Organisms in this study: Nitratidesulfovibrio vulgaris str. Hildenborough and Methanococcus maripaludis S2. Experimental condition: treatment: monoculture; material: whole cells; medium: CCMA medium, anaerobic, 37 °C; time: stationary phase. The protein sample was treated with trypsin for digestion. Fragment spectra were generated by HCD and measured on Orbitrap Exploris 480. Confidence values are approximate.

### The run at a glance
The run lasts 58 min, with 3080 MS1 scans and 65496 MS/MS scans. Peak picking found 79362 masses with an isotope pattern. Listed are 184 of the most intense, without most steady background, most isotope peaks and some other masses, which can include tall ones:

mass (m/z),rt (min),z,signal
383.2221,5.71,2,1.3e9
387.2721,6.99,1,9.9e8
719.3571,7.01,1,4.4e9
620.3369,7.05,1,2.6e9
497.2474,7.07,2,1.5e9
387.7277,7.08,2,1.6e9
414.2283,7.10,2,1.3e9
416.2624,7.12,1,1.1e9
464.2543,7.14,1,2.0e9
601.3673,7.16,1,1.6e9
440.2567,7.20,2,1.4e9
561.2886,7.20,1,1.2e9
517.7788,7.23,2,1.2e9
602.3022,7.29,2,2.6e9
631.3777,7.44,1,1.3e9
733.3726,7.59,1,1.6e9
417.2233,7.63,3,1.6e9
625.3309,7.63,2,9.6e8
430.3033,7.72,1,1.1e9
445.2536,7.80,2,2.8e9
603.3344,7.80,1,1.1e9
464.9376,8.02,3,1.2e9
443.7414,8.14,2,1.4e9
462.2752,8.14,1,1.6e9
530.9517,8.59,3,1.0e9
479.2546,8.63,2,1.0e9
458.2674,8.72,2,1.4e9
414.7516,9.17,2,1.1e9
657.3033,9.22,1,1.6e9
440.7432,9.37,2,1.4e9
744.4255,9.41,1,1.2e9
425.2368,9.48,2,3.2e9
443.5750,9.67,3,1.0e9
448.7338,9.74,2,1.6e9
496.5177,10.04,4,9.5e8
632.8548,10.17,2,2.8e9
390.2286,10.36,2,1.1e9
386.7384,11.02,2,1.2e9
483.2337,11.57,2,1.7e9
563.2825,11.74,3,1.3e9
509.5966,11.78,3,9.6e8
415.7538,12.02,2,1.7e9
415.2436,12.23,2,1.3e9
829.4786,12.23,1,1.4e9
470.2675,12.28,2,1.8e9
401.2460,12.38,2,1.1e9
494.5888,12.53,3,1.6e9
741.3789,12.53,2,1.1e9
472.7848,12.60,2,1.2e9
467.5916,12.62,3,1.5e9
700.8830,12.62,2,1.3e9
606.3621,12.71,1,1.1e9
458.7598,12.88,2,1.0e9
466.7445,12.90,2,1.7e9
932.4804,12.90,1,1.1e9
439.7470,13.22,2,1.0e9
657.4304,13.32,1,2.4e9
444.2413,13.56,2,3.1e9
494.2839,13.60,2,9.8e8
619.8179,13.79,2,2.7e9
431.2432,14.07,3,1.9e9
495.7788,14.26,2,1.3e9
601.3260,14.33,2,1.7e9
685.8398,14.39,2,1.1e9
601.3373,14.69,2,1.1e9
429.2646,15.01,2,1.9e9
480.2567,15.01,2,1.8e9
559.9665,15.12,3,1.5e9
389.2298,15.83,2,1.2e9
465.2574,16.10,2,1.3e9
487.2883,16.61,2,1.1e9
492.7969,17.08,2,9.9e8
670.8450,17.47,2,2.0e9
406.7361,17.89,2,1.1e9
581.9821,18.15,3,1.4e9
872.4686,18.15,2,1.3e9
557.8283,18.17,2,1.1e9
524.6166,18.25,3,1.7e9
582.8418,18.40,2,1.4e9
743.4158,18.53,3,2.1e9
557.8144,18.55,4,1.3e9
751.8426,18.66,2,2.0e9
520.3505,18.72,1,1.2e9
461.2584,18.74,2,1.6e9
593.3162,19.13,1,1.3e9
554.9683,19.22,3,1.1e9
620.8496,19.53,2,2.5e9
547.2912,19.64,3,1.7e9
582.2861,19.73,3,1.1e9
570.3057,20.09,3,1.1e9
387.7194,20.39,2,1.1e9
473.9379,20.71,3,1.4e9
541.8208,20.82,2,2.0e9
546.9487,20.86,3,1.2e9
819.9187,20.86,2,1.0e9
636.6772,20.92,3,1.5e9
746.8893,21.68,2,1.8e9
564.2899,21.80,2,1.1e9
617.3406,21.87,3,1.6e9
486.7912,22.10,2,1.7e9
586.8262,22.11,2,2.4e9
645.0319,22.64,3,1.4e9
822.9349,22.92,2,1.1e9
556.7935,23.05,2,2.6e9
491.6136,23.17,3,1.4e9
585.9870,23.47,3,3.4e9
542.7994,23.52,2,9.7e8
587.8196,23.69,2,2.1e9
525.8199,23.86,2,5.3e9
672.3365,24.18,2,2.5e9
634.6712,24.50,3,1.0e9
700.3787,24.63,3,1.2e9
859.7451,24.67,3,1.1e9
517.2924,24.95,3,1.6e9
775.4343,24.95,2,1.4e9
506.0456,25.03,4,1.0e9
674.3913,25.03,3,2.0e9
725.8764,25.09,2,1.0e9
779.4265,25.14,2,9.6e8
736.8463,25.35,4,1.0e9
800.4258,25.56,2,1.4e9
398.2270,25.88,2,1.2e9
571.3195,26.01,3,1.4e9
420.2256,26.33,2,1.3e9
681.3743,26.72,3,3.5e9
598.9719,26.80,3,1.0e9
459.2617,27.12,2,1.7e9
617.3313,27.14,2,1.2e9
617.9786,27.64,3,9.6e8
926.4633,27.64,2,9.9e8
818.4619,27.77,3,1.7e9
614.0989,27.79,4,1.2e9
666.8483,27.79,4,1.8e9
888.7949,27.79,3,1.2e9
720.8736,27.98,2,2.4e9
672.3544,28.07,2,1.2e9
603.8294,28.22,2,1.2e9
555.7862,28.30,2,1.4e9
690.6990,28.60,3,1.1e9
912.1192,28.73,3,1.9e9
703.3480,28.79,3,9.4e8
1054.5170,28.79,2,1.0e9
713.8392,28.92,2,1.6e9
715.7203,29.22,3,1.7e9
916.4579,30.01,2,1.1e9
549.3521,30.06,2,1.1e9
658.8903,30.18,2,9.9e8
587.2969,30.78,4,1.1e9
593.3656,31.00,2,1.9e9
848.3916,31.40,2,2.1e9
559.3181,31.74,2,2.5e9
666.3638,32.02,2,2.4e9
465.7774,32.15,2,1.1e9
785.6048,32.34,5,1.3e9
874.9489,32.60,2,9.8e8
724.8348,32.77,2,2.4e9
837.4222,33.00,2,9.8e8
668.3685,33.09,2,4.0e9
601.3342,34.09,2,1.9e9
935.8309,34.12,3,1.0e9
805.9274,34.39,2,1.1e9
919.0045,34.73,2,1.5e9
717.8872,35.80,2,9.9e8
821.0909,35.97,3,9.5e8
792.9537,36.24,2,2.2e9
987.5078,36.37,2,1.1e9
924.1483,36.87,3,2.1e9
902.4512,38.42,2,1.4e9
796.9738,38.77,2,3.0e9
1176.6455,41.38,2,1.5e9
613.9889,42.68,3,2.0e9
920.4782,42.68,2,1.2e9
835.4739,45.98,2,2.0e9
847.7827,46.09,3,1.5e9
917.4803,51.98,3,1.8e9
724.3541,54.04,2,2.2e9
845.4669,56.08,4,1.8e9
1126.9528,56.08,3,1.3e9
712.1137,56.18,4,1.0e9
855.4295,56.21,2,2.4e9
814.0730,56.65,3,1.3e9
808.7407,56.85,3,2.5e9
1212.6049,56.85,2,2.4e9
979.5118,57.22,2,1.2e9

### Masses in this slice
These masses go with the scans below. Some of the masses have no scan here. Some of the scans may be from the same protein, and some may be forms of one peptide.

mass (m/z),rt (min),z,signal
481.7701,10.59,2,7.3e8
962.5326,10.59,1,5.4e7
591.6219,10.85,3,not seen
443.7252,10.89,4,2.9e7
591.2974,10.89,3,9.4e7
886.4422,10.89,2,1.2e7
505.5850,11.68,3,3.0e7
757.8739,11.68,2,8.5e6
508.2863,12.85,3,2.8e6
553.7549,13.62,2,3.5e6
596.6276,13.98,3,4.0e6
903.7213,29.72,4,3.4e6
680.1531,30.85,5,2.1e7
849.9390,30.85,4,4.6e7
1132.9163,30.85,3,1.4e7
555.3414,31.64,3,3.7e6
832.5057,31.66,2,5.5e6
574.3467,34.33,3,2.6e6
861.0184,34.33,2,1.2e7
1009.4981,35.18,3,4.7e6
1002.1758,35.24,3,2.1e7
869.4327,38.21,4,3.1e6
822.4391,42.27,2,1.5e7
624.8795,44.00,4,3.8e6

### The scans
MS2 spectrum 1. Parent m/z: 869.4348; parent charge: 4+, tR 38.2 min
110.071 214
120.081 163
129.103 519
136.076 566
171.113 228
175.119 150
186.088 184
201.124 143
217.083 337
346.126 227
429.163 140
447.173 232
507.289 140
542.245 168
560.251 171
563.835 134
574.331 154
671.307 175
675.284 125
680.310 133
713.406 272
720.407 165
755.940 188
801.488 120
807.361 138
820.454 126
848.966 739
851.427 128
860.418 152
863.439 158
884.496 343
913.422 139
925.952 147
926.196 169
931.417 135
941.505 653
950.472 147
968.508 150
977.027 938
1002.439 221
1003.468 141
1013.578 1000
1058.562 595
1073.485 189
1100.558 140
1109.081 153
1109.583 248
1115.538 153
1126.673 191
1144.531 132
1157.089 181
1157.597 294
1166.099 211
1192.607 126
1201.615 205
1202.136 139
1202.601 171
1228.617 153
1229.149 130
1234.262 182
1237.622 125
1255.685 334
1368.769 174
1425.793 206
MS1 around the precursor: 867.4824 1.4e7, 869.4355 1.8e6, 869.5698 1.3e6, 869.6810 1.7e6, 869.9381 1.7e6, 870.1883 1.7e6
Annotation:
y1 +R 175.119
y5 574.331
y7 +KV 801.488
y9 +PD 1013.578
y9 2+ 507.289
y10 +I 1126.673
y10 2+ 563.835
y11 +E 1255.685
y12 +L 1368.769
y13 2+ +A 720.407
y14 2+ +A 755.940
y15 2+ +E 820.454
y16 2+ +G 848.966
y17 2+ +A 884.496
y18 2+ +N 941.505
y19 2+ +A 977.027
y20 2+ +Y 1058.562
y21 2+ +T 1109.081
y22 2+ +N 1166.099
y23 2+ +A 1201.615
b2 +TD 217.083
b3 +E 346.126
b4 +T 447.173
b5 +L 560.251
b6 +D 675.284
b9 +QGA 931.417
b10 +A 1002.439
b11 +A 1073.485
b12 +A 1144.531
y19-NH3 2+ 968.508
y21-NH3 2+ 1100.558
y22-H2O 2+ 1157.089
y22-NH3 2+ 1157.597
y23-H2O 2+ 1192.607
y24-NH3 2+ 1228.617
b4-H2O 429.163
b5-H2O 542.245
int VA 171.113
int QG 186.088
imm(Y) 136.076
y21 2+ isotope 1109.583
Candidate peptides:
1. TDETLDQGAAAANTYANAGEAALEIPDKVATLNR	firm, 99%

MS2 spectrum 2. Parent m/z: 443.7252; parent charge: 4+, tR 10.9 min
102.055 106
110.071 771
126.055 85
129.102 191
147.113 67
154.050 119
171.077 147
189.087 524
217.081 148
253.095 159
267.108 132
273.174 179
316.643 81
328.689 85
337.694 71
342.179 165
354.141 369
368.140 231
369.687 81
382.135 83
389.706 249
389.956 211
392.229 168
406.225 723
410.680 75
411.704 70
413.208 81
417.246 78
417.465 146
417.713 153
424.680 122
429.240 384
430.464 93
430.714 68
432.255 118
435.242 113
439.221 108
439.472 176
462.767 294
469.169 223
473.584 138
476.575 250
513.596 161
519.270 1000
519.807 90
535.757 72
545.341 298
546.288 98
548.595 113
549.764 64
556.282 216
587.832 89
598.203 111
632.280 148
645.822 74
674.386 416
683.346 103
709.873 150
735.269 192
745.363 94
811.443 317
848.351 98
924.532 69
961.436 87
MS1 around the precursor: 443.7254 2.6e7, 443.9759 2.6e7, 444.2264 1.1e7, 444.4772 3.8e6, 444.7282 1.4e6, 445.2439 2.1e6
Annotation:
y1 +K 147.113
y3 +RE 432.255
y4 +I 545.341
y4 2+ 273.174
y5 +E 674.386
y5 2+ 337.694
y6 +H 811.443
y6 2+ 406.225
y7 +I 924.532
y7 2+ 462.767
y9 2+ +HL 587.832
y9 3+ 392.229
y10 3+ +E 435.242
y11 2+ +D 709.873
y11 3+ 473.584
y12 3+ +H 519.270
y12 4+ 389.706
b2 +SE 217.081
b3 +H 354.141
b4 +D 469.169
b6 +EH 735.269
b6 2+ 368.140
b7 +L 848.351
b7 2+ 424.680
b8 +I 961.436
y1-H2O 129.102
y5-H2O 2+ 328.689
a2 189.087
p-H2O 4+ 439.221
p-NH3 4+ 439.472
int HD 253.095
int EH 267.108
int EHD 382.135
imm(E) 102.055
imm(H) 110.071
y12 4+ isotope 389.956
Candidate peptides:
1. SEHDEHLIHEIREK	firm, 99%

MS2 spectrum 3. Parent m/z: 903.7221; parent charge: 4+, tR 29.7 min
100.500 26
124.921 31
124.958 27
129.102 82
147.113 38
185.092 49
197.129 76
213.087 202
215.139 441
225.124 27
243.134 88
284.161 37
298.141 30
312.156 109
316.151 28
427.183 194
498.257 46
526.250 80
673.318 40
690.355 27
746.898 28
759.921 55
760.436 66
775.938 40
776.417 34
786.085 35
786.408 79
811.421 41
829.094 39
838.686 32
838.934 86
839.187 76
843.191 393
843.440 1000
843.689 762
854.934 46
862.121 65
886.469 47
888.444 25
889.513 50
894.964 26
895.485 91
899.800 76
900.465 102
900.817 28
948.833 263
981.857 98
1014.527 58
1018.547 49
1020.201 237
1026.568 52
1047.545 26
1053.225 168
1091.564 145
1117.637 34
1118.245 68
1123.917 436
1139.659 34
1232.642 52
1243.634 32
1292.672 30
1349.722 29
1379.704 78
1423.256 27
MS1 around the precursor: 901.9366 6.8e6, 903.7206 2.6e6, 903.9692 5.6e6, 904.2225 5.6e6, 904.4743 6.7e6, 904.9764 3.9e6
Annotation:
y1 +K 147.113
y7 889.513
y8 +H 1026.568
y9 +I 1139.659
y12 2+ +EHL 759.921
y20 3+ 786.085
y21 3+ +E 829.094
y22 2+ +V 1292.672
y22 3+ 862.121
y24 3+ +FL 948.833
y25 3+ +V 981.857
y26 3+ +D 1020.201
y27 3+ +V 1053.225
y28 3+ +D 1091.564
y29 3+ +P 1123.917
y29 4+ 843.191
b2 +EI 243.134
y1-H2O 129.102
b2-H2O 225.124
a2 215.139
int PDV 312.156
int PDVD 427.183
int PDVDV 526.250
int PDVDVF 673.318
y29 4+ isotope 843.440
y29 4+ 2nd isotope 843.689
Candidate peptides:
1. EIPDVDVFLVEGGVRSEHDEHLIHEIREKSK	firm, 99%
Further peaks fit a co-eluting peptide: VSEIFDVELKESDVAK (2+, m/z 904.47): b3 316.151, y7 776.417, y9 1018.547, y11 1232.642, y12 1379.704

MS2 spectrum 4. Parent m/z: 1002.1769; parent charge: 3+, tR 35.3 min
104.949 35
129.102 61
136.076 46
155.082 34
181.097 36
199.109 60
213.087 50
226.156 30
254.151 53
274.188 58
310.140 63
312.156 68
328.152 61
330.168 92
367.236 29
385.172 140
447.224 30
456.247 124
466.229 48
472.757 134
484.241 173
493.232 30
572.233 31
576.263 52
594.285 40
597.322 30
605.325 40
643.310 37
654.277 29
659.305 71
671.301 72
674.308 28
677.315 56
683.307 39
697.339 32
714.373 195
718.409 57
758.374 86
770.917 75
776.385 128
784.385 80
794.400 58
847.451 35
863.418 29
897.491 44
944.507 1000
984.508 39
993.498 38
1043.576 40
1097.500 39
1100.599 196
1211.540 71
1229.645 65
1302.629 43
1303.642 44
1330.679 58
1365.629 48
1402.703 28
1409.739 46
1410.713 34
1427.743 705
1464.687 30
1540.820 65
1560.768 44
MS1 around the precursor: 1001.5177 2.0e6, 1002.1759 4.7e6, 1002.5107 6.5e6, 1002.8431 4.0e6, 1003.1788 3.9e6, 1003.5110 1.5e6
Annotation:
y2 +VR 274.188
y5 +TTE 605.325
y6 +L 718.409
y7 +E 847.451
y8 +P 944.507
y8 2+ 472.757
y9 +V 1043.576
y10 +G 1100.599
y11 +E 1229.645
y12 +T 1330.679
y13 +P 1427.743
y13 2+ 714.373
y14 +I 1540.820
y14 2+ 770.917
y17 2+ +PGV 897.491
b3 +ETV 330.168
b4 +Y 493.232
b5 +T 594.285
b7 +TV 794.400
b10 +STD 1097.500
b11 +N 1211.540
b13 +PG 1365.629
b14 +V 1464.687
y13-H2O 1409.739
y13-NH3 1410.713
b2-H2O 213.087
b3-H2O 312.156
b5-H2O 576.263
b6-H2O 677.315
b7-H2O 776.385
b8-H2O 863.418
b15-NH3 1560.768
int PG 155.082
int PT-H2O 181.097
int PT 199.109
int PGV 254.151
int PTE-H2O 310.140
int PTE 328.152
int PGVI 367.236
int PTEG 385.172
int PTEGV 484.241
imm(Y) 136.076
Candidate peptides:
1. ETVYTTVSTDNPGVIPTEGVPELTTEVR	firm, 99%

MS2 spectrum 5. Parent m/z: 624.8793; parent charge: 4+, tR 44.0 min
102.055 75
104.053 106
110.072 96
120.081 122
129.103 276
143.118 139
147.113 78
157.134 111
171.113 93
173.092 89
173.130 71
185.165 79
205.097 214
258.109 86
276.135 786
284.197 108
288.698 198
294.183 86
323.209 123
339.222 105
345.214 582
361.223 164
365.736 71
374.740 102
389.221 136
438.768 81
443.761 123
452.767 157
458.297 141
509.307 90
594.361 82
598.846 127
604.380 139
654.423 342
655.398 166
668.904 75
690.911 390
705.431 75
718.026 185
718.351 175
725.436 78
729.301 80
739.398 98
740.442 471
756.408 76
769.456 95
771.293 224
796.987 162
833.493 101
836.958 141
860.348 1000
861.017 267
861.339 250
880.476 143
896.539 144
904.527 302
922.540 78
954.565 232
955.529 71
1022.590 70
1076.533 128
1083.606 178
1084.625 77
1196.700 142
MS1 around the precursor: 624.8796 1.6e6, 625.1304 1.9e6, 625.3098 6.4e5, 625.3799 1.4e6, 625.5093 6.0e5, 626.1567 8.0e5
Annotation:
y1 +K 147.113
y3 +PT 345.214
y4 +L 458.297
y6 +PV 654.423
y7 +D 769.456
y9 +GK 954.565
y10 +E 1083.606
y11 +L 1196.700
y11 2+ 598.846
y12 2+ +L 655.398
y13 2+ +A 690.911
y14 2+ +V 740.442
y15 2+ +I 796.987
y17 2+ +GA 861.017
y18 2+ +A 896.539
y22 3+ 725.436
b3 +PPK 323.209
b6 +PAL 604.380
b7 +T 705.431
b9 +AG 833.493
b10 +A 904.527
b10 2+ 452.767
b11 2+ +I 509.307
b13 2+ +VA 594.361
y1-H2O 129.103
b6-NH3 2+ 294.183
b10-H2O 2+ 443.761
int VA-CO 143.118
int VA 171.113
int TA 173.092
int AIV 284.197
imm(E) 102.055
Candidate peptides:
1. PPKPALTAGAIVALLEGKDPVLPTK	firm, 99%

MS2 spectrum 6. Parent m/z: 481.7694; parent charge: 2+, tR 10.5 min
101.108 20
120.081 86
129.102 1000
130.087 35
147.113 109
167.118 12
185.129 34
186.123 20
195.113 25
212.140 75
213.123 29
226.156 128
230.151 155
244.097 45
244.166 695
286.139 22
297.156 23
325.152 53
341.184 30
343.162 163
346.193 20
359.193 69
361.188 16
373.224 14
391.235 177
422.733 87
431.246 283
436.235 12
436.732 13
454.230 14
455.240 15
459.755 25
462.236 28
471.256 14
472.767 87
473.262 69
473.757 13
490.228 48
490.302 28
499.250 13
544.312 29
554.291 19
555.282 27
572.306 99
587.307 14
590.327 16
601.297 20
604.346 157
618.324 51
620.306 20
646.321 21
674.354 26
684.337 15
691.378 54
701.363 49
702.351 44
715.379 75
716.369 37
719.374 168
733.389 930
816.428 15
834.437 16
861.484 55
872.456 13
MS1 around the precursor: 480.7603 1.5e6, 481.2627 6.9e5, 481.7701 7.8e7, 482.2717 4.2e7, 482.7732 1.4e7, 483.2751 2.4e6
Annotation:
y1 +K 147.113
y2 +P 244.166
y3 +F 391.235
y4 +V 490.302
y5 +N 604.346
y6 +E 733.389
y7 +K 861.484
y7 2+ 431.246
b2 +TK 230.151
b3 +E 359.193
b5 +NV 572.306
b6 +F 719.374
b7 +P 816.428
y1-H2O 129.102
y1-NH3 130.087
y2-H2O 226.156
y3-H2O 373.224
y6-H2O 715.379
y6-NH3 716.369
y7-NH3 2+ 422.733
b2-H2O 212.140
b2-NH3 213.123
b3-H2O 341.184
b5-H2O 554.291
b5-NH3 555.282
b6-H2O 701.363
b6-NH3 702.351
a5 544.312
a6 691.378
p-H2O 2+ 472.767
p-NH3 2+ 473.262
int ENV-H2O 325.152
int ENV 343.162
int NVF 361.188
int KENV 471.256
int ENVF 490.228
imm(K) 101.108
imm(F) 120.081
Candidate peptides:
1. TKENVFPK	firm, 99%

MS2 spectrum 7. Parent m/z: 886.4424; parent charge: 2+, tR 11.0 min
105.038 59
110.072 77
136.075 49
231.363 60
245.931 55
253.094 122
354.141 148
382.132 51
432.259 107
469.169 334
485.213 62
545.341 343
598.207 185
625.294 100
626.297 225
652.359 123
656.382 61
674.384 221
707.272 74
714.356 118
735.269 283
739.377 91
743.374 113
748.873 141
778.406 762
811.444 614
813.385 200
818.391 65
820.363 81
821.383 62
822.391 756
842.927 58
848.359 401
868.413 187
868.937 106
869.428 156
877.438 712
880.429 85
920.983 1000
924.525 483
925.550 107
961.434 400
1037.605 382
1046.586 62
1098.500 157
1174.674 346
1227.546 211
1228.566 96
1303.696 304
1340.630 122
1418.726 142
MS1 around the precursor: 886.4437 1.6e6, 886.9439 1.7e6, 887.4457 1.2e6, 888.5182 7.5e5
Same neutral mass as scan 2, in a different charge state and at about the same time. Recurring here: scan 2's b6, b7, b8, y3, y4, y5, y6 and y7.
Annotation:
y3 +REK 432.259
y4 +I 545.341
y5 +E 674.384
y6 +H 811.444
y7 +I 924.525
y8 +L 1037.605
y9 +H 1174.674
y10 +E 1303.696
y10 2+ 652.359
y11 +D 1418.726
y12 2+ +H 778.406
y13 2+ +E 842.927
b3 +SEH 354.141
b4 +D 469.169
b5 +E 598.207
b6 +H 735.269
b7 +L 848.359
b8 +I 961.434
b9 +H 1098.500
b10 +E 1227.546
b11 +I 1340.630
b12 2+ +R 748.873
b13 2+ +E 813.385
y5-H2O 656.382
a6 707.272
a7 820.363
p-H2O 2+ 877.438
int HD 253.094
imm(H) 110.072
Candidate peptides:
1. SEHDEHLIHEIREK	firm, 99%

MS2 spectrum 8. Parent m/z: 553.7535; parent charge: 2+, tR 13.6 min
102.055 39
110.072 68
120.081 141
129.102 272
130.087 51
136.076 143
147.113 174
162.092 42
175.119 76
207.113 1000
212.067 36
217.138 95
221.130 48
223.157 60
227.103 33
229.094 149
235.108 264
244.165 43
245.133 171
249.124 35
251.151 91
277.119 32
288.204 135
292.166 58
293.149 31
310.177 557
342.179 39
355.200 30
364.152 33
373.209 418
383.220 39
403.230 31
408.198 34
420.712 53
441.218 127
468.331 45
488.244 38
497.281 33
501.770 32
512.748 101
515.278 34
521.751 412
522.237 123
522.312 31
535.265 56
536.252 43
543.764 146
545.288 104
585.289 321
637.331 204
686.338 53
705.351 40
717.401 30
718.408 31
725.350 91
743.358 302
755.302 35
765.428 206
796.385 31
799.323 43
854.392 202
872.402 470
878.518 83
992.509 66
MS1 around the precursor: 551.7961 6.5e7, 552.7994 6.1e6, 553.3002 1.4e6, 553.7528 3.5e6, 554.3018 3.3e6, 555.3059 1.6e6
Annotation:
y1 +K 147.113
y3 +PE 373.209
y5 +PD 585.289
y5 2+ 293.149
y6 +T 686.338
y7 +G 743.358
y8 +E 872.402
b2 +SF 235.108
b3 +E 364.152
y1-H2O 129.102
y1-NH3 130.087
y3-H2O 355.200
y7-H2O 725.350
y8-H2O 854.392
a2 207.113
int PE 227.103
int FE-CO 249.124
int FE 277.119
imm(E) 102.055
imm(F) 120.081
Candidate peptides:
1. SFEGTPDPEK	firm, 99%

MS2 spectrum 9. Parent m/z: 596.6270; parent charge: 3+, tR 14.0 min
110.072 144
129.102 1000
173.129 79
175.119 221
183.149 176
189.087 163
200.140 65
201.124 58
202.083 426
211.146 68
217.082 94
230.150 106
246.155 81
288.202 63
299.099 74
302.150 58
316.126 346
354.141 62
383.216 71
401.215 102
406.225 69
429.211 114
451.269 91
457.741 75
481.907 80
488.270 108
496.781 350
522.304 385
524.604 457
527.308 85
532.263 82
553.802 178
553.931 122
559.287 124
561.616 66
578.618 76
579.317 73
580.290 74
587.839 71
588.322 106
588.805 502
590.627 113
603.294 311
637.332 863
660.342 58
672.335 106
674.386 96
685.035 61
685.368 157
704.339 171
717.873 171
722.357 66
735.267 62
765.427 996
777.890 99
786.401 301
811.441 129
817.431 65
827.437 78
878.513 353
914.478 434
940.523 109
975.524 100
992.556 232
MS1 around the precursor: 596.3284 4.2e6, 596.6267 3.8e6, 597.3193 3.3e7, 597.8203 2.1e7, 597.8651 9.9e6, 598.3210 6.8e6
Annotation: none
Candidate peptides: no peptide assigned

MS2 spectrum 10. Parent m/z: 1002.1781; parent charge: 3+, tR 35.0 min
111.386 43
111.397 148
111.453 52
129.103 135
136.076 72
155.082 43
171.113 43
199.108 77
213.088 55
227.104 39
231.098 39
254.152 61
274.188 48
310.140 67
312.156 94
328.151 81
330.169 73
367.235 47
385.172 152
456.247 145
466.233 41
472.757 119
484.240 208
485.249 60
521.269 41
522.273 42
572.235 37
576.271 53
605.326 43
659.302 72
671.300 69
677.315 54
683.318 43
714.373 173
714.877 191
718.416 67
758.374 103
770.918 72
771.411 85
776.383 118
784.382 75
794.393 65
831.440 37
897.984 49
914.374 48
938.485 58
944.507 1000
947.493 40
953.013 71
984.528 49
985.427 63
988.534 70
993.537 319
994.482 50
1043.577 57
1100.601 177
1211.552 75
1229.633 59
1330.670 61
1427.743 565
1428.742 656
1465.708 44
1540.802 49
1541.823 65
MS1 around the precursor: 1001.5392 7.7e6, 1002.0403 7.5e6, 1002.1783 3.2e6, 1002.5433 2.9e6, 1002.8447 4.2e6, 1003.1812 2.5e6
Same precursor as scan 4 and at about the same time. Shared peaks include scan 4's y9, y10, y11, y12, y13, y13 2+, y14 and y14 2+.
Annotation:
y2 +VR 274.188
y5 +TTE 605.326
y6 +L 718.416
y8 +PE 944.507
y8 2+ 472.757
y9 +V 1043.577
y10 +G 1100.601
y11 +E 1229.633
y12 +T 1330.670
y13 +P 1427.743
y13 2+ 714.373
y14 +I 1540.802
y14 2+ 770.918
b2 +ET 231.098
b3 +V 330.169
b7 794.393
b11 1211.552
b2-H2O 213.088
b3-H2O 312.156
b5-H2O 576.271
b6-H2O 677.315
b7-H2O 776.383
int PG 155.082
int PT-CO 171.113
int PT 199.108
int PE 227.104
int PGV 254.152
int PTE-H2O 310.140
int PTE 328.151
int PGVI 367.235
int PTEG 385.172
int PTEGV 484.240
imm(Y) 136.076
y13 2+ isotope 714.877
y13 isotope 1428.742
Candidate peptides:
1. ETVYTTVSTDNPGVIPTEGVPELTTEVR	firm, 99%

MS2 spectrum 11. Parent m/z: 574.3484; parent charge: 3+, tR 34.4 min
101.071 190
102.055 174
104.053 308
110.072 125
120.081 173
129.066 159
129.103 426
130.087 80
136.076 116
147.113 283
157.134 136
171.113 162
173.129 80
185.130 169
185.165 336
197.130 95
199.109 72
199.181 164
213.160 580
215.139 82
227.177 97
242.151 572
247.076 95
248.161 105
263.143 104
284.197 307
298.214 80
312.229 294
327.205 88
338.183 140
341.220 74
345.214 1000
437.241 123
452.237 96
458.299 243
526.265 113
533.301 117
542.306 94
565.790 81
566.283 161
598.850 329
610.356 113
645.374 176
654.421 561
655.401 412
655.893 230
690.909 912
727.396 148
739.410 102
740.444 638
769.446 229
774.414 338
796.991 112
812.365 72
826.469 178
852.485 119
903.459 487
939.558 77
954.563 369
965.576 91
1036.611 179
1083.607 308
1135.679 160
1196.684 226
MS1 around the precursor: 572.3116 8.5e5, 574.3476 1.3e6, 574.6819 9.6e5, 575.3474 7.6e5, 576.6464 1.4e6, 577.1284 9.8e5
Relative to scan 5, the neutral mass is about 775.46 Da lighter. Recurring here: that scan's y7, y9, y10, y11, y11 2+, y13 2+, y14 2+ and y15 2+. Shifted by that mass: that scan's b10 to 129.066 (b2 here).
Annotation:
y1 +K 147.113
y2 +T 248.161
y3 +P 345.214
y4 +L 458.299
y6 +PV 654.421
y7 +D 769.446
y9 +GK 954.563
y10 +E 1083.607
y10 2+ 542.306
y11 +L 1196.684
y11 2+ 598.850
y13 2+ +AL 690.909
y14 2+ +V 740.444
y15 2+ +I 796.991
b2 +GA 129.066
b3 +I 242.151
b4 +V 341.220
y1-H2O 129.103
y1-NH3 130.087
y3-H2O 327.205
y10-H2O 2+ 533.301
a2 101.071
int AI-CO 157.134
int VA 171.113
int AI 185.130
int IV-CO 185.165
int PV 197.130
int PT 199.109
int LL-CO 199.181
int IV 213.160
int LL 227.177
int AIV 284.197
int ALL 298.214
imm(E) 102.055
Candidate peptides:
1. GAIVALLEGKDPVLPTK	firm, 99%

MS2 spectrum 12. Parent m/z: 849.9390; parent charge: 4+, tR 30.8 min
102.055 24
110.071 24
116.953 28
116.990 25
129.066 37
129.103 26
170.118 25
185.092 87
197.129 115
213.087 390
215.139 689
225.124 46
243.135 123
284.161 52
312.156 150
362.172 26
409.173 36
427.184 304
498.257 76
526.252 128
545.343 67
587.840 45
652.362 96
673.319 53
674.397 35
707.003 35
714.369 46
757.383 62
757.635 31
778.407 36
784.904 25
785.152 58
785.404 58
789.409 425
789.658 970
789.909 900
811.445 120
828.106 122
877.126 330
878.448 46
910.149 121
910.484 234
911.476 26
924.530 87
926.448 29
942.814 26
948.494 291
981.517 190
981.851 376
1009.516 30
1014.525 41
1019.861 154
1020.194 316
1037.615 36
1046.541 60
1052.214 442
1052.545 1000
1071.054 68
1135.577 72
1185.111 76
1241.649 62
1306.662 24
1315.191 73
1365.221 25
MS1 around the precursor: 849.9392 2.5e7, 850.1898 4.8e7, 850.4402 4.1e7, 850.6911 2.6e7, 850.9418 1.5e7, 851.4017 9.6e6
Against scan 3, this peptide measures about 215.13 Da lighter. The peaks in common include that scan's b2. Shifted by that mass, divided by the ion's charge: scan 3's y8 to 811.445 (y6 here), y9 to 924.530 (y7 here), y12 2+ to 652.362 (y10 2+ here), y20 3+ to 714.369 (y18 3+ here), y21 3+ to 757.383 (y19 3+ here).
Annotation:
y4 545.343
y5 +E 674.397
y6 +H 811.445
y7 +I 924.530
y8 +L 1037.615
y9 2+ +H 587.840
y10 2+ +E 652.362
y12 2+ +HD 778.407
y18 2+ 1071.054
y18 3+ 714.369
y19 2+ +E 1135.577
y19 3+ 757.383
y20 2+ +V 1185.111
y21 2+ +L 1241.649
y21 3+ 828.106
y22 2+ +F 1315.191
y22 3+ 877.126
y23 3+ +V 910.149
y24 3+ +D 948.494
y25 3+ +V 981.517
y26 3+ +D 1019.861
y27 3+ +P 1052.214
y27 4+ 789.409
b2 +EI 243.135
y1-H2O 129.103
y22-NH3 2+ 1306.662
b2-H2O 225.124
a1 102.055
a2 215.139
int PDV 312.156
int DVF 362.172
int PDVD 427.184
int PDVDV 526.252
int PDVDVF 673.319
imm(H) 110.071
y27 4+ isotope 789.658
y27 4+ 2nd isotope 789.909
y23 3+ isotope 910.484
y25 3+ isotope 981.851
y26 3+ isotope 1020.194
y27 3+ isotope 1052.545
Candidate peptides:
1. EIPDVDVFLVEGGVRSEHDEHLIHEIREK	firm, 99%

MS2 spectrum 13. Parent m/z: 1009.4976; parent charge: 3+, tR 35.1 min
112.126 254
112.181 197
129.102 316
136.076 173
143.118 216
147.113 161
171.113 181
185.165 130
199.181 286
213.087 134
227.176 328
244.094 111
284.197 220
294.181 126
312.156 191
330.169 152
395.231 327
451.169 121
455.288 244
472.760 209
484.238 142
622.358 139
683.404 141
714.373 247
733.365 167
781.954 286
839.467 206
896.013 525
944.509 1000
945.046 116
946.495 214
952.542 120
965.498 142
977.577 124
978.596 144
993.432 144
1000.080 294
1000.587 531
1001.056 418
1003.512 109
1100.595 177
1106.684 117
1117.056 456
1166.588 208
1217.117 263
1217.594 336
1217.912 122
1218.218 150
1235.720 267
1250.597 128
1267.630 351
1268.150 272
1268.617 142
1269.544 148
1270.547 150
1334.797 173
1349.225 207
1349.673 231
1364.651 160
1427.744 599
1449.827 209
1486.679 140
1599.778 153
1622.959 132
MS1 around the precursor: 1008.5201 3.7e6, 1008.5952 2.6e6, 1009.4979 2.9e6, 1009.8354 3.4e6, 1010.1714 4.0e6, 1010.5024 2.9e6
Annotation:
y8 944.509
y8 2+ 472.760
y10 +GV 1100.595
y13 +PTE 1427.744
y13 2+ 714.373
y21 2+ 1117.056
y22 2+ +V 1166.588
y23 2+ +T 1217.117
y24 2+ +T 1267.630
b3 +ETV 330.169
b14 1486.679
b15 +I 1599.778
b2-H2O 213.087
b3-H2O 312.156
p-H2O 3+ 1003.512
imm(Y) 136.076
Candidate peptides:
1. ETVYTTVSTDNPGVIPTEGVPELTTEVR plus a sodium ion in place of a proton (+21.982 Da), site not determined	tentative, 40%

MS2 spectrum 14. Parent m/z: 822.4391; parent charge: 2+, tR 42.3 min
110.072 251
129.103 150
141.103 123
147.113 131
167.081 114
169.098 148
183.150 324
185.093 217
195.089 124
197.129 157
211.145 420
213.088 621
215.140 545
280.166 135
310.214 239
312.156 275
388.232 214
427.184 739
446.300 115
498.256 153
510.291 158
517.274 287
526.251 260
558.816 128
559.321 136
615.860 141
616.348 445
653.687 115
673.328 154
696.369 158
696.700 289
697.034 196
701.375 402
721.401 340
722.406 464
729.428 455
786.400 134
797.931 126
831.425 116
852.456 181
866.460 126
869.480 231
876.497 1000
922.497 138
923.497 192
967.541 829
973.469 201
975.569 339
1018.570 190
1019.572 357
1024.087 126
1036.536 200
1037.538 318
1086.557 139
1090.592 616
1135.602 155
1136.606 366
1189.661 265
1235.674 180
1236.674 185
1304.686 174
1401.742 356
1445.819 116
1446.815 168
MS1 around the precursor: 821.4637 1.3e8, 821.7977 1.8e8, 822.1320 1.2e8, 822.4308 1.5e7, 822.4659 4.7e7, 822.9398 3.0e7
Annotation:
y4 388.232
y5 +E 517.274
y6 +V 616.348
y7 +L 729.428
y8 +F 876.497
y9 +V 975.569
y10 +D 1090.592
y11 +V 1189.661
y12 +D 1304.686
y13 +P 1401.742
y13 2+ 701.375
a2 215.140
int PDV 312.156
int PDVD 427.184
int PDVDV 526.251
Candidate peptides:
1. EIPDVDVFLVEGGVR	firm, 99%
Further peaks fit a co-eluting peptide: GHKIEGVPSLPLVVNAEFESLVK (3+, m/z 821.46): y1 147.113, b2 195.089, y4 446.300, b7 721.401, y6 722.406, y8 922.497, b10 1018.570, y9 1036.536, y10 1135.602

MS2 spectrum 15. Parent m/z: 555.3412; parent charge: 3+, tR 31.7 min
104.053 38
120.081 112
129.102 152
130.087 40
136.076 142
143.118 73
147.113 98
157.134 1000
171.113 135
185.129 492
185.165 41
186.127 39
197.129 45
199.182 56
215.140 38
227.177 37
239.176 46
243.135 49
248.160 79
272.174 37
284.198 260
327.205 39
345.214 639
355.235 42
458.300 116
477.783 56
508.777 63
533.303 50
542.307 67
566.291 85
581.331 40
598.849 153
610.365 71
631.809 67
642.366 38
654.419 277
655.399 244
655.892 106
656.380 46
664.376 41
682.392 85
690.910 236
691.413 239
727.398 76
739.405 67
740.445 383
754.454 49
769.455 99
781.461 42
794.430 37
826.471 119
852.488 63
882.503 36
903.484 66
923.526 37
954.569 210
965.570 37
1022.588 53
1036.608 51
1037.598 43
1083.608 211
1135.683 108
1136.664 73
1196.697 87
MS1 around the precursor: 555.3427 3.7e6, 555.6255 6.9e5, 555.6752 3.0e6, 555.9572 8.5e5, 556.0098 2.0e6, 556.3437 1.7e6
Relative to scan 11, the neutral mass is about 57.02 Da lighter. The peaks in common include scan 11's y7, y9, y10, y10 2+, y11, y11 2+, y13 2+ and y14 2+. Shifted by that mass: scan 11's b3 to 185.129 (b2 here), b4 to 284.198 (b3 here).
Annotation:
y1 +K 147.113
y2 +T 248.160
y3 +P 345.214
y4 +L 458.300
y6 +PV 654.419
y7 +D 769.455
y9 +GK 954.569
y9 2+ 477.783
y10 +E 1083.608
y10 2+ 542.307
y11 +L 1196.697
y11 2+ 598.849
y13 2+ +AL 690.910
y14 2+ +V 740.445
b2 +AI 185.129
b3 +V 284.198
b4 +A 355.235
y1-H2O 129.102
y1-NH3 130.087
y3-H2O 327.205
y10-H2O 2+ 533.303
y13-NH3 2+ 682.392
a2 157.134
int VA-CO 143.118
int VA 171.113
int PV 197.129
int LL-CO 199.182
int LE-CO 215.140
int LL 227.177
int LE 243.135
y13 2+ isotope 691.413
Candidate peptides:
1. AIVALLEGKDPVLPTK	firm, 99%

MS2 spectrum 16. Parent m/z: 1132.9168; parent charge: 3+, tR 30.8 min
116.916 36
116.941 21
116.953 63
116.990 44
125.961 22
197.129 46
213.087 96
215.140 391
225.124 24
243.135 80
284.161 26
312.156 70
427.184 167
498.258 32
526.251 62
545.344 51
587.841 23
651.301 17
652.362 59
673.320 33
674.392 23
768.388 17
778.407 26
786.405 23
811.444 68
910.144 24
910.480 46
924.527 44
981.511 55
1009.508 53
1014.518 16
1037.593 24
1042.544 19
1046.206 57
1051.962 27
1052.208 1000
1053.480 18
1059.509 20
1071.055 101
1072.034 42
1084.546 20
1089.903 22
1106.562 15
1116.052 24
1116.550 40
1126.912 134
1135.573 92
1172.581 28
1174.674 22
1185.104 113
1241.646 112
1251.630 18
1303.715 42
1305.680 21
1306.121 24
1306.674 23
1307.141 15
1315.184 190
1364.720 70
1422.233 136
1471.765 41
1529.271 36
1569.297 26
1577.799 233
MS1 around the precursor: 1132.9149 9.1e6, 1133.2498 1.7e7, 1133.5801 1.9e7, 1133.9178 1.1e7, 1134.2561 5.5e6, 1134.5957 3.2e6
The same neutral mass as scan 12, in a different charge state and at about the same time. Shared peaks include that scan's y10 2+, y12 2+, y18 2+, y19 2+, y20 2+, y21 2+, y22 2+ and y27 3+.
Annotation:
y4 545.344
y5 +E 674.392
y6 +H 811.444
y7 +I 924.527
y9 +HL 1174.674
y9 2+ 587.841
y10 +E 1303.715
y10 2+ 652.362
y12 2+ +HD 778.407
y17 2+ 1042.544
y18 2+ +G 1071.055
y19 2+ +E 1135.573
y20 2+ +V 1185.104
y21 2+ +L 1241.646
y22 2+ +F 1315.184
y23 2+ +V 1364.720
y24 2+ +D 1422.233
y25 2+ +V 1471.765
y26 2+ +D 1529.271
y27 2+ +P 1577.799
y27 3+ 1052.208
y28 3+ +I 1089.903
b2 +EI 243.135
b7 768.388
y22-NH3 2+ 1306.674
y27-NH3 2+ 1569.297
b2-H2O 225.124
b6-H2O 651.301
a2 215.140
p-H2O 3+ 1126.912
int PD 213.087
int PDV 312.156
int PDVD 427.184
int PDVDV 526.251
int PDVDVF 673.320
Candidate peptides:
1. EIPDVDVFLVEGGVRSEHDEHLIHEIREK	firm, 99%

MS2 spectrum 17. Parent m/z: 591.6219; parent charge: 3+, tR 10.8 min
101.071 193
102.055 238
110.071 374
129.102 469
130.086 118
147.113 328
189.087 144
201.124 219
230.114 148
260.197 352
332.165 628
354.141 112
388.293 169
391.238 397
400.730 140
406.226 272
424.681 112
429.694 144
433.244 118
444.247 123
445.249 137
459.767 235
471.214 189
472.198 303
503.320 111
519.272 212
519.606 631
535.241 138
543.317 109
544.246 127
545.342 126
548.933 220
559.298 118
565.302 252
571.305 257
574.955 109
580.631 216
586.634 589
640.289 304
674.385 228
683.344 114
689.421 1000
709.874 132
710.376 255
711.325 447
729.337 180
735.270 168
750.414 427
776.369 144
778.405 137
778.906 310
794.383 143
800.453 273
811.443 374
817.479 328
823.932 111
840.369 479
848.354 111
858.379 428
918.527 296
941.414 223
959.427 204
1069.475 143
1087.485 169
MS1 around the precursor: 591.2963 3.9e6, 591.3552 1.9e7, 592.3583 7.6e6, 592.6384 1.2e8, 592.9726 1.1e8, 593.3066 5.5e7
Annotation:
y1 +K 147.113
y4 +IRE 545.342
y5 +E 674.385
y6 +H 811.443
y6 2+ 406.226
y11 2+ 709.874
y12 2+ +H 778.405
y12 3+ 519.272
b3 +SEH 354.141
b6 +DEH 735.270
b7 +L 848.354
b7 2+ 424.681
y1-H2O 129.102
y1-NH3 130.086
a2 189.087
imm(E) 102.055
imm(H) 110.071
y12 3+ isotope 519.606
y11 2+ isotope 710.376
y12 2+ isotope 778.906
Candidate peptides:
1. SEHDEHLIHEIREK picked at isotope +1	tentative, 40%

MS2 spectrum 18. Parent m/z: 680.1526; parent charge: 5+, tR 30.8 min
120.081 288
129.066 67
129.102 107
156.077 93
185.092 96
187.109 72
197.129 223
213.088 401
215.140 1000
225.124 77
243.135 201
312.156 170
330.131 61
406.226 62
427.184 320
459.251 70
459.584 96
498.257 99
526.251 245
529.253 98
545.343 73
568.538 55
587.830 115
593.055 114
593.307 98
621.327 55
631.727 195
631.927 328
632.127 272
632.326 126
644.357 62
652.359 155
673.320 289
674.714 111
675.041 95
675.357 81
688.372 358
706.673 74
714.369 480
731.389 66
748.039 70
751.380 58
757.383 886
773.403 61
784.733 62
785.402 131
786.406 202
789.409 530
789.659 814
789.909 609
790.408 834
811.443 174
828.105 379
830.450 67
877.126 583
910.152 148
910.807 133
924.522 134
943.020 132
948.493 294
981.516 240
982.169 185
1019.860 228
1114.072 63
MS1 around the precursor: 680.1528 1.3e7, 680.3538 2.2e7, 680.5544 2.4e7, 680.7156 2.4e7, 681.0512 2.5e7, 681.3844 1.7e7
The same neutral mass as scan 12, at another charge and at about the same time. The peaks in common include that scan's y18 3+, y19 3+, y21 3+, y22 3+, y23 3+, y24 3+, y25 3+ and y26 3+.
Annotation:
y4 545.343
y6 +HE 811.443
y6 2+ 406.226
y7 +I 924.522
y9 2+ +HL 587.830
y10 2+ +E 652.359
y18 3+ 714.369
y19 3+ +E 757.383
y20 3+ +V 790.408
y21 3+ +L 828.105
y22 3+ +F 877.126
y23 3+ +V 910.152
y24 3+ +D 948.493
y25 3+ +V 981.516
y26 3+ +D 1019.860
y27 5+ +P 631.727
b2 +EI 243.135
y1-H2O 129.102
b2-H2O 225.124
a2 215.140
int PD-CO 185.092
int PD 213.088
int PDV 312.156
int DVD 330.131
int PDVD 427.184
int PDVDV 526.251
int PDVDVF 673.320
imm(F) 120.081
y27 5+ isotope 631.927
y27 5+ 2nd isotope 632.127
y27 5+ 3rd isotope 632.326
Candidate peptides:
1. EIPDVDVFLVEGGVRSEHDEHLIHEIREK	firm, 99%

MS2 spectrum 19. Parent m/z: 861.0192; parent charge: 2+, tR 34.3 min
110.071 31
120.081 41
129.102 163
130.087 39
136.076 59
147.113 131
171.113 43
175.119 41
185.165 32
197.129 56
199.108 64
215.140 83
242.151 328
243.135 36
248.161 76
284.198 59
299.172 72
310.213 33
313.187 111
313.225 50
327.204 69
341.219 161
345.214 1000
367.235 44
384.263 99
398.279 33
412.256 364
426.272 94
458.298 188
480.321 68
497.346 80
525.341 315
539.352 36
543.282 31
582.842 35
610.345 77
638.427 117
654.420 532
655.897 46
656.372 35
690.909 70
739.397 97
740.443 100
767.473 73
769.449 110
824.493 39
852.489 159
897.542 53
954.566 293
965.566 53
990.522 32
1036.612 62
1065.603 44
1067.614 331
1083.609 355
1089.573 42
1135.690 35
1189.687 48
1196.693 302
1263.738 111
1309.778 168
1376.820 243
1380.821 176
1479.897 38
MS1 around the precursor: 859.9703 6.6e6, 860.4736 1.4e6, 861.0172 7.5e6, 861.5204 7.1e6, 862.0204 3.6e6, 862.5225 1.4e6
Same neutral mass as scan 11, at another charge and at about the same time. Recurring here: that scan's y4, y6, y7, y9, y10, y11, y13 2+ and y14 2+.
Annotation:
y1 +K 147.113
y2 +T 248.161
y3 +P 345.214
y4 +L 458.298
y6 +PV 654.420
y7 +D 769.449
y8 +K 897.542
y9 +G 954.566
y10 +E 1083.609
y11 +L 1196.693
y12 +L 1309.778
y13 +A 1380.821
y13 2+ 690.909
y14 +V 1479.897
y14 2+ 740.443
b3 +GAI 242.151
b4 +V 341.219
b5 +A 412.256
b6 +L 525.341
b7 +L 638.427
b8 +E 767.473
b9 +G 824.493
b11 +KD 1067.614
b12 2+ +P 582.842
b13 +V 1263.738
b14 +L 1376.820
y1-H2O 129.102
y1-NH3 130.087
y3-H2O 327.204
y5-H2O 539.352
y10-H2O 1065.603
a4 313.225
a5 384.263
a6 497.346
int VA 171.113
int PV 197.129
int PT 199.108
int LE-CO 215.140
int LE 243.135
int AIV 284.198
int PVL 310.213
Candidate peptides:
1. GAIVALLEGKDPVLPTK	firm, 99%

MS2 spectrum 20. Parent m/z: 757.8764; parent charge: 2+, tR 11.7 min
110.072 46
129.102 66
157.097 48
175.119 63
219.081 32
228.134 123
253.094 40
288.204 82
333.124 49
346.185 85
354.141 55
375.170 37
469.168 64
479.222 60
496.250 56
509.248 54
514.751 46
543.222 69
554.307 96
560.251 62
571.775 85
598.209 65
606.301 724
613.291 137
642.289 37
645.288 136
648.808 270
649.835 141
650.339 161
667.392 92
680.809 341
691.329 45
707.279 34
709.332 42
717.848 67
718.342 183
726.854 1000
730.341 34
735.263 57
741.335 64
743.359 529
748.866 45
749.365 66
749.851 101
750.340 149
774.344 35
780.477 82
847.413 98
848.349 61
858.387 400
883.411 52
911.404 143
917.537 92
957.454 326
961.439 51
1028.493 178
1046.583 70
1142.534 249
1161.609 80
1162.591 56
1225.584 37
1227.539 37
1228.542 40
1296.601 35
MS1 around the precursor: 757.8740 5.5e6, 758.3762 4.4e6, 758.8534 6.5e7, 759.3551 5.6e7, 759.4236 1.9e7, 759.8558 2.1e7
Compared with scan 7, the neutral mass is about 257.13 Da lighter. Shared peaks include scan 7's b3, b4, b5, b6, b7, b8 and b10. Moved by the same mass: that scan's y4 to 288.204 (y2 here), y6 to 554.307 (y4 here), y7 to 667.392 (y5 here), y8 to 780.477 (y6 here), y9 to 917.537 (y7 here).
Annotation:
y1 +R 175.119
y2 +I 288.204
y4 +HE 554.307
y5 +I 667.392
y6 +L 780.477
y7 +H 917.537
y8 +E 1046.583
y9 +D 1161.609
y10 2+ +H 649.835
b3 +SEH 354.141
b4 +D 469.168
b5 +E 598.209
b6 +H 735.263
b7 +L 848.349
b8 +I 961.439
b10 +HE 1227.539
a6 707.279
p-H2O 2+ 748.866
p-NH3 2+ 749.365
imm(H) 110.072
y10 2+ isotope 650.339
Candidate peptides:
1. SEHDEHLIHEIR	firm, 99%
Further peaks fit a co-eluting peptide: GVAM(+15.99)NAVDHPYGGGR (2+, m/z 758.85): b2 157.097, b3 228.134, y4 346.185, b4 375.170, y5 509.248, b6 560.251, y6 606.301, y7 743.359, b8 774.344, y8 858.387, b9 911.404, y9 957.454, y10 1028.493, y11 1142.534, b12 1228.542

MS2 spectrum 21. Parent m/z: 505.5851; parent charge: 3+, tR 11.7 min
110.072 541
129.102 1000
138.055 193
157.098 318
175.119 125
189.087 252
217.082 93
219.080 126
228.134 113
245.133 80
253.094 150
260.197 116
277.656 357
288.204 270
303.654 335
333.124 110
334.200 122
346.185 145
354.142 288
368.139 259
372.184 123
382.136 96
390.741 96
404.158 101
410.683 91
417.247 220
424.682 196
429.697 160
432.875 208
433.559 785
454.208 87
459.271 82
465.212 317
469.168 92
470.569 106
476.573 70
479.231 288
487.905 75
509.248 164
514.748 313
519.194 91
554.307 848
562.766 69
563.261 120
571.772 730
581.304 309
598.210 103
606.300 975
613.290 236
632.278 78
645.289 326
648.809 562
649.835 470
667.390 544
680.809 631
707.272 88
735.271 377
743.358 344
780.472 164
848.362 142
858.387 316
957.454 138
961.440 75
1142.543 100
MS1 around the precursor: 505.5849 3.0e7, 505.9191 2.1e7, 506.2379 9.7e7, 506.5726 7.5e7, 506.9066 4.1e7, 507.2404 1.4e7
The same neutral mass as scan 20, at another charge and at about the same time. Shared peaks include that scan's b7, b8, y1, y2, y4, y5, y6 and y10 2+.
Annotation:
y1 +R 175.119
y2 +I 288.204
y3 +E 417.247
y4 +H 554.307
y4 2+ 277.656
y5 +I 667.390
y5 2+ 334.200
y6 +L 780.472
y6 2+ 390.741
y7 2+ +H 459.271
y9 2+ +DE 581.304
y10 2+ +H 649.835
y10 3+ 433.559
y11 3+ +E 476.573
b2 +SE 217.082
b3 +H 354.142
b4 +D 469.168
b5 +E 598.210
b6 +H 735.271
b6 2+ 368.139
b7 +L 848.362
b7 2+ 424.682
b8 +I 961.440
a2 189.087
a6 707.272
int EHD 382.136
int HDEH 519.194
imm(H) 110.072
Candidate peptides:
1. SEHDEHLIHEIR	firm, 99%
Further peaks fit a co-eluting peptide: GVAM(+15.99)NAVDHPYGGGR (3+, m/z 506.24): b2 157.098, b3 228.134, y4 346.185, y5 509.248, y6 606.300, y7 743.358, y8 858.387, y9 957.454, y11 1142.543

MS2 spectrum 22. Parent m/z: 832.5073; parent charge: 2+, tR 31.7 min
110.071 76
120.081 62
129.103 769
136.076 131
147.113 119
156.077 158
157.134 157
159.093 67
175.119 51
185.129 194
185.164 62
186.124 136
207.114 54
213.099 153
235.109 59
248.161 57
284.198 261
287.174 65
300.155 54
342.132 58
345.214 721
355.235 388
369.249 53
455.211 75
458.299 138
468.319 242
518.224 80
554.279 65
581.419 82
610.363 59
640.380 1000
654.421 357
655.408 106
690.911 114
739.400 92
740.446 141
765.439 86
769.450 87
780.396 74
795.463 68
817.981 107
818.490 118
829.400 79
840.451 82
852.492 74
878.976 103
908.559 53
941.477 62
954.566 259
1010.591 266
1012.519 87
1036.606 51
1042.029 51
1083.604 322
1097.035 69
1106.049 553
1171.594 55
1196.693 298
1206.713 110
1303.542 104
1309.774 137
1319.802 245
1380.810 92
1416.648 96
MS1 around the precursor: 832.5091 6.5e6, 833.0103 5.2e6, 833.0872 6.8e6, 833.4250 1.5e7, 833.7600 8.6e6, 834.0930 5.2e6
The same neutral mass as scan 15, in a different charge state and at about the same time. The peaks in common include scan 15's y4, y6, y7, y9, y10, y11, y13 2+ and y14 2+.
Annotation:
y1 +K 147.113
y2 +T 248.161
y3 +P 345.214
y4 +L 458.299
y6 +PV 654.421
y7 +D 769.450
y9 +GK 954.566
y10 +E 1083.604
y11 +L 1196.693
y12 +L 1309.774
y13 +A 1380.810
y13 2+ 690.911
y14 2+ +V 740.446
b2 +AI 185.129
b3 +V 284.198
b4 +A 355.235
b5 +L 468.319
b10 1010.591
b12 +PV 1206.713
b13 +L 1319.802
y1-H2O 129.103
a2 157.134
int GK 186.124
int LEG 300.155
Candidate peptides:
1. AIVALLEGKDPVLPTK	firm, 99%

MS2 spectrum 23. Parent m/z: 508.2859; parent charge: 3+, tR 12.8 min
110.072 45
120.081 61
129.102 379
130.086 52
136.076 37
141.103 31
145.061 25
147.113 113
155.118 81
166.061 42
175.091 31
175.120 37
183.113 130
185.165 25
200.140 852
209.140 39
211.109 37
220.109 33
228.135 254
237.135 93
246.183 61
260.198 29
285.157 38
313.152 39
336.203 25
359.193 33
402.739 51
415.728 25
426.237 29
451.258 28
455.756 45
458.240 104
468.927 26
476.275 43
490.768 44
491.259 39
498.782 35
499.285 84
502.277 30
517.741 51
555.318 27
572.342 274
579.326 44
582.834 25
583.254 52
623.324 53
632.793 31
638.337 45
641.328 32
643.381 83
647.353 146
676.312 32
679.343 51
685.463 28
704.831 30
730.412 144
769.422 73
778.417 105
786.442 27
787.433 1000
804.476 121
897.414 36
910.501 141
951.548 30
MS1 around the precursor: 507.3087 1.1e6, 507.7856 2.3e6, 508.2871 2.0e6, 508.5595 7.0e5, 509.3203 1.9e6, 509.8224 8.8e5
Compared with scan 6, this peptide measures about 560.31 Da heavier. The peaks in common include that scan's b3. Shifted by that mass: that scan's y2 to 804.476 (y6 here), y3 to 951.548 (y7 here).
Annotation:
y1 +R 175.120
y4 +EFK 579.326
y6 +PK 804.476
y6 2+ 402.739
y7 +F 951.548
y7 2+ 476.275
y9 2+ +NV 582.834
y10 2+ +E 647.353
b3 +TKE 359.193
y10-H2O 2+ 638.337
p-H2O 3+ 502.277
int NVFP 458.240
imm(F) 120.081
Candidate peptides:
1. TKENVFPKEFKR	firm, 99%

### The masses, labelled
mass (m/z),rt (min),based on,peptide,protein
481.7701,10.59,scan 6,TKENVFPK,vhuG
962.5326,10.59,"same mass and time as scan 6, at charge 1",TKENVFPK,vhuG
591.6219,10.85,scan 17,SEHDEHLIHEIREK picked at isotope +1 (only a guess),"vhuG, if the peptide is right"
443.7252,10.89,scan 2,SEHDEHLIHEIREK,vhuG
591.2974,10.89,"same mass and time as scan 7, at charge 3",SEHDEHLIHEIREK,vhuG
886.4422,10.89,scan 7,SEHDEHLIHEIREK,vhuG
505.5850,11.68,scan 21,SEHDEHLIHEIR,vhuG
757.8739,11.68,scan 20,SEHDEHLIHEIR,vhuG
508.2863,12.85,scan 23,TKENVFPKEFKR,vhuG
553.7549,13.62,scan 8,SFEGTPDPEK,vhuG
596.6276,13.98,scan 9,unknown,-
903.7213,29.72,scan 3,EIPDVDVFLVEGGVRSEHDEHLIHEIREKSK,vhuG
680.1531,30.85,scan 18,EIPDVDVFLVEGGVRSEHDEHLIHEIREK,vhuG
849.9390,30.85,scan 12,EIPDVDVFLVEGGVRSEHDEHLIHEIREK,vhuG
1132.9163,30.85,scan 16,EIPDVDVFLVEGGVRSEHDEHLIHEIREK,vhuG
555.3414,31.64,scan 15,AIVALLEGKDPVLPTK,vhuG
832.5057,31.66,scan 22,AIVALLEGKDPVLPTK,vhuG
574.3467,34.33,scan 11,GAIVALLEGKDPVLPTK,vhuG
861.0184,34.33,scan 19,GAIVALLEGKDPVLPTK,vhuG
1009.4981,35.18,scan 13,"ETVYTTVSTDNPGVIPTEGVPELTTEVR plus a sodium ion in place of a proton (+21.982 Da), site not determined (only a guess)","vhuG, if the peptide is right"
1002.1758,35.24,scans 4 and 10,ETVYTTVSTDNPGVIPTEGVPELTTEVR,vhuG
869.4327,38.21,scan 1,TDETLDQGAAAANTYANAGEAALEIPDKVATLNR,vhuG
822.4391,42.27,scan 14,EIPDVDVFLVEGGVR,vhuG
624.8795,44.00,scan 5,PPKPALTAGAIVALLEGKDPVLPTK,vhuG

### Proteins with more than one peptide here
- Scans 1, 2, 3, 4, 5, 6, 7, 8, 10, 11, 12, 14, 15, 16, 18, 19, 20, 21, 22 and 23: 13 peptides of F420-non-reducing hydrogenase subunit (vhuG, Q6LWL4). These scans cover residues 49-79, 107-134, 150-174, 183-204 and 240-273 of its 288 residues. Scans 13 and 17 may belong here too.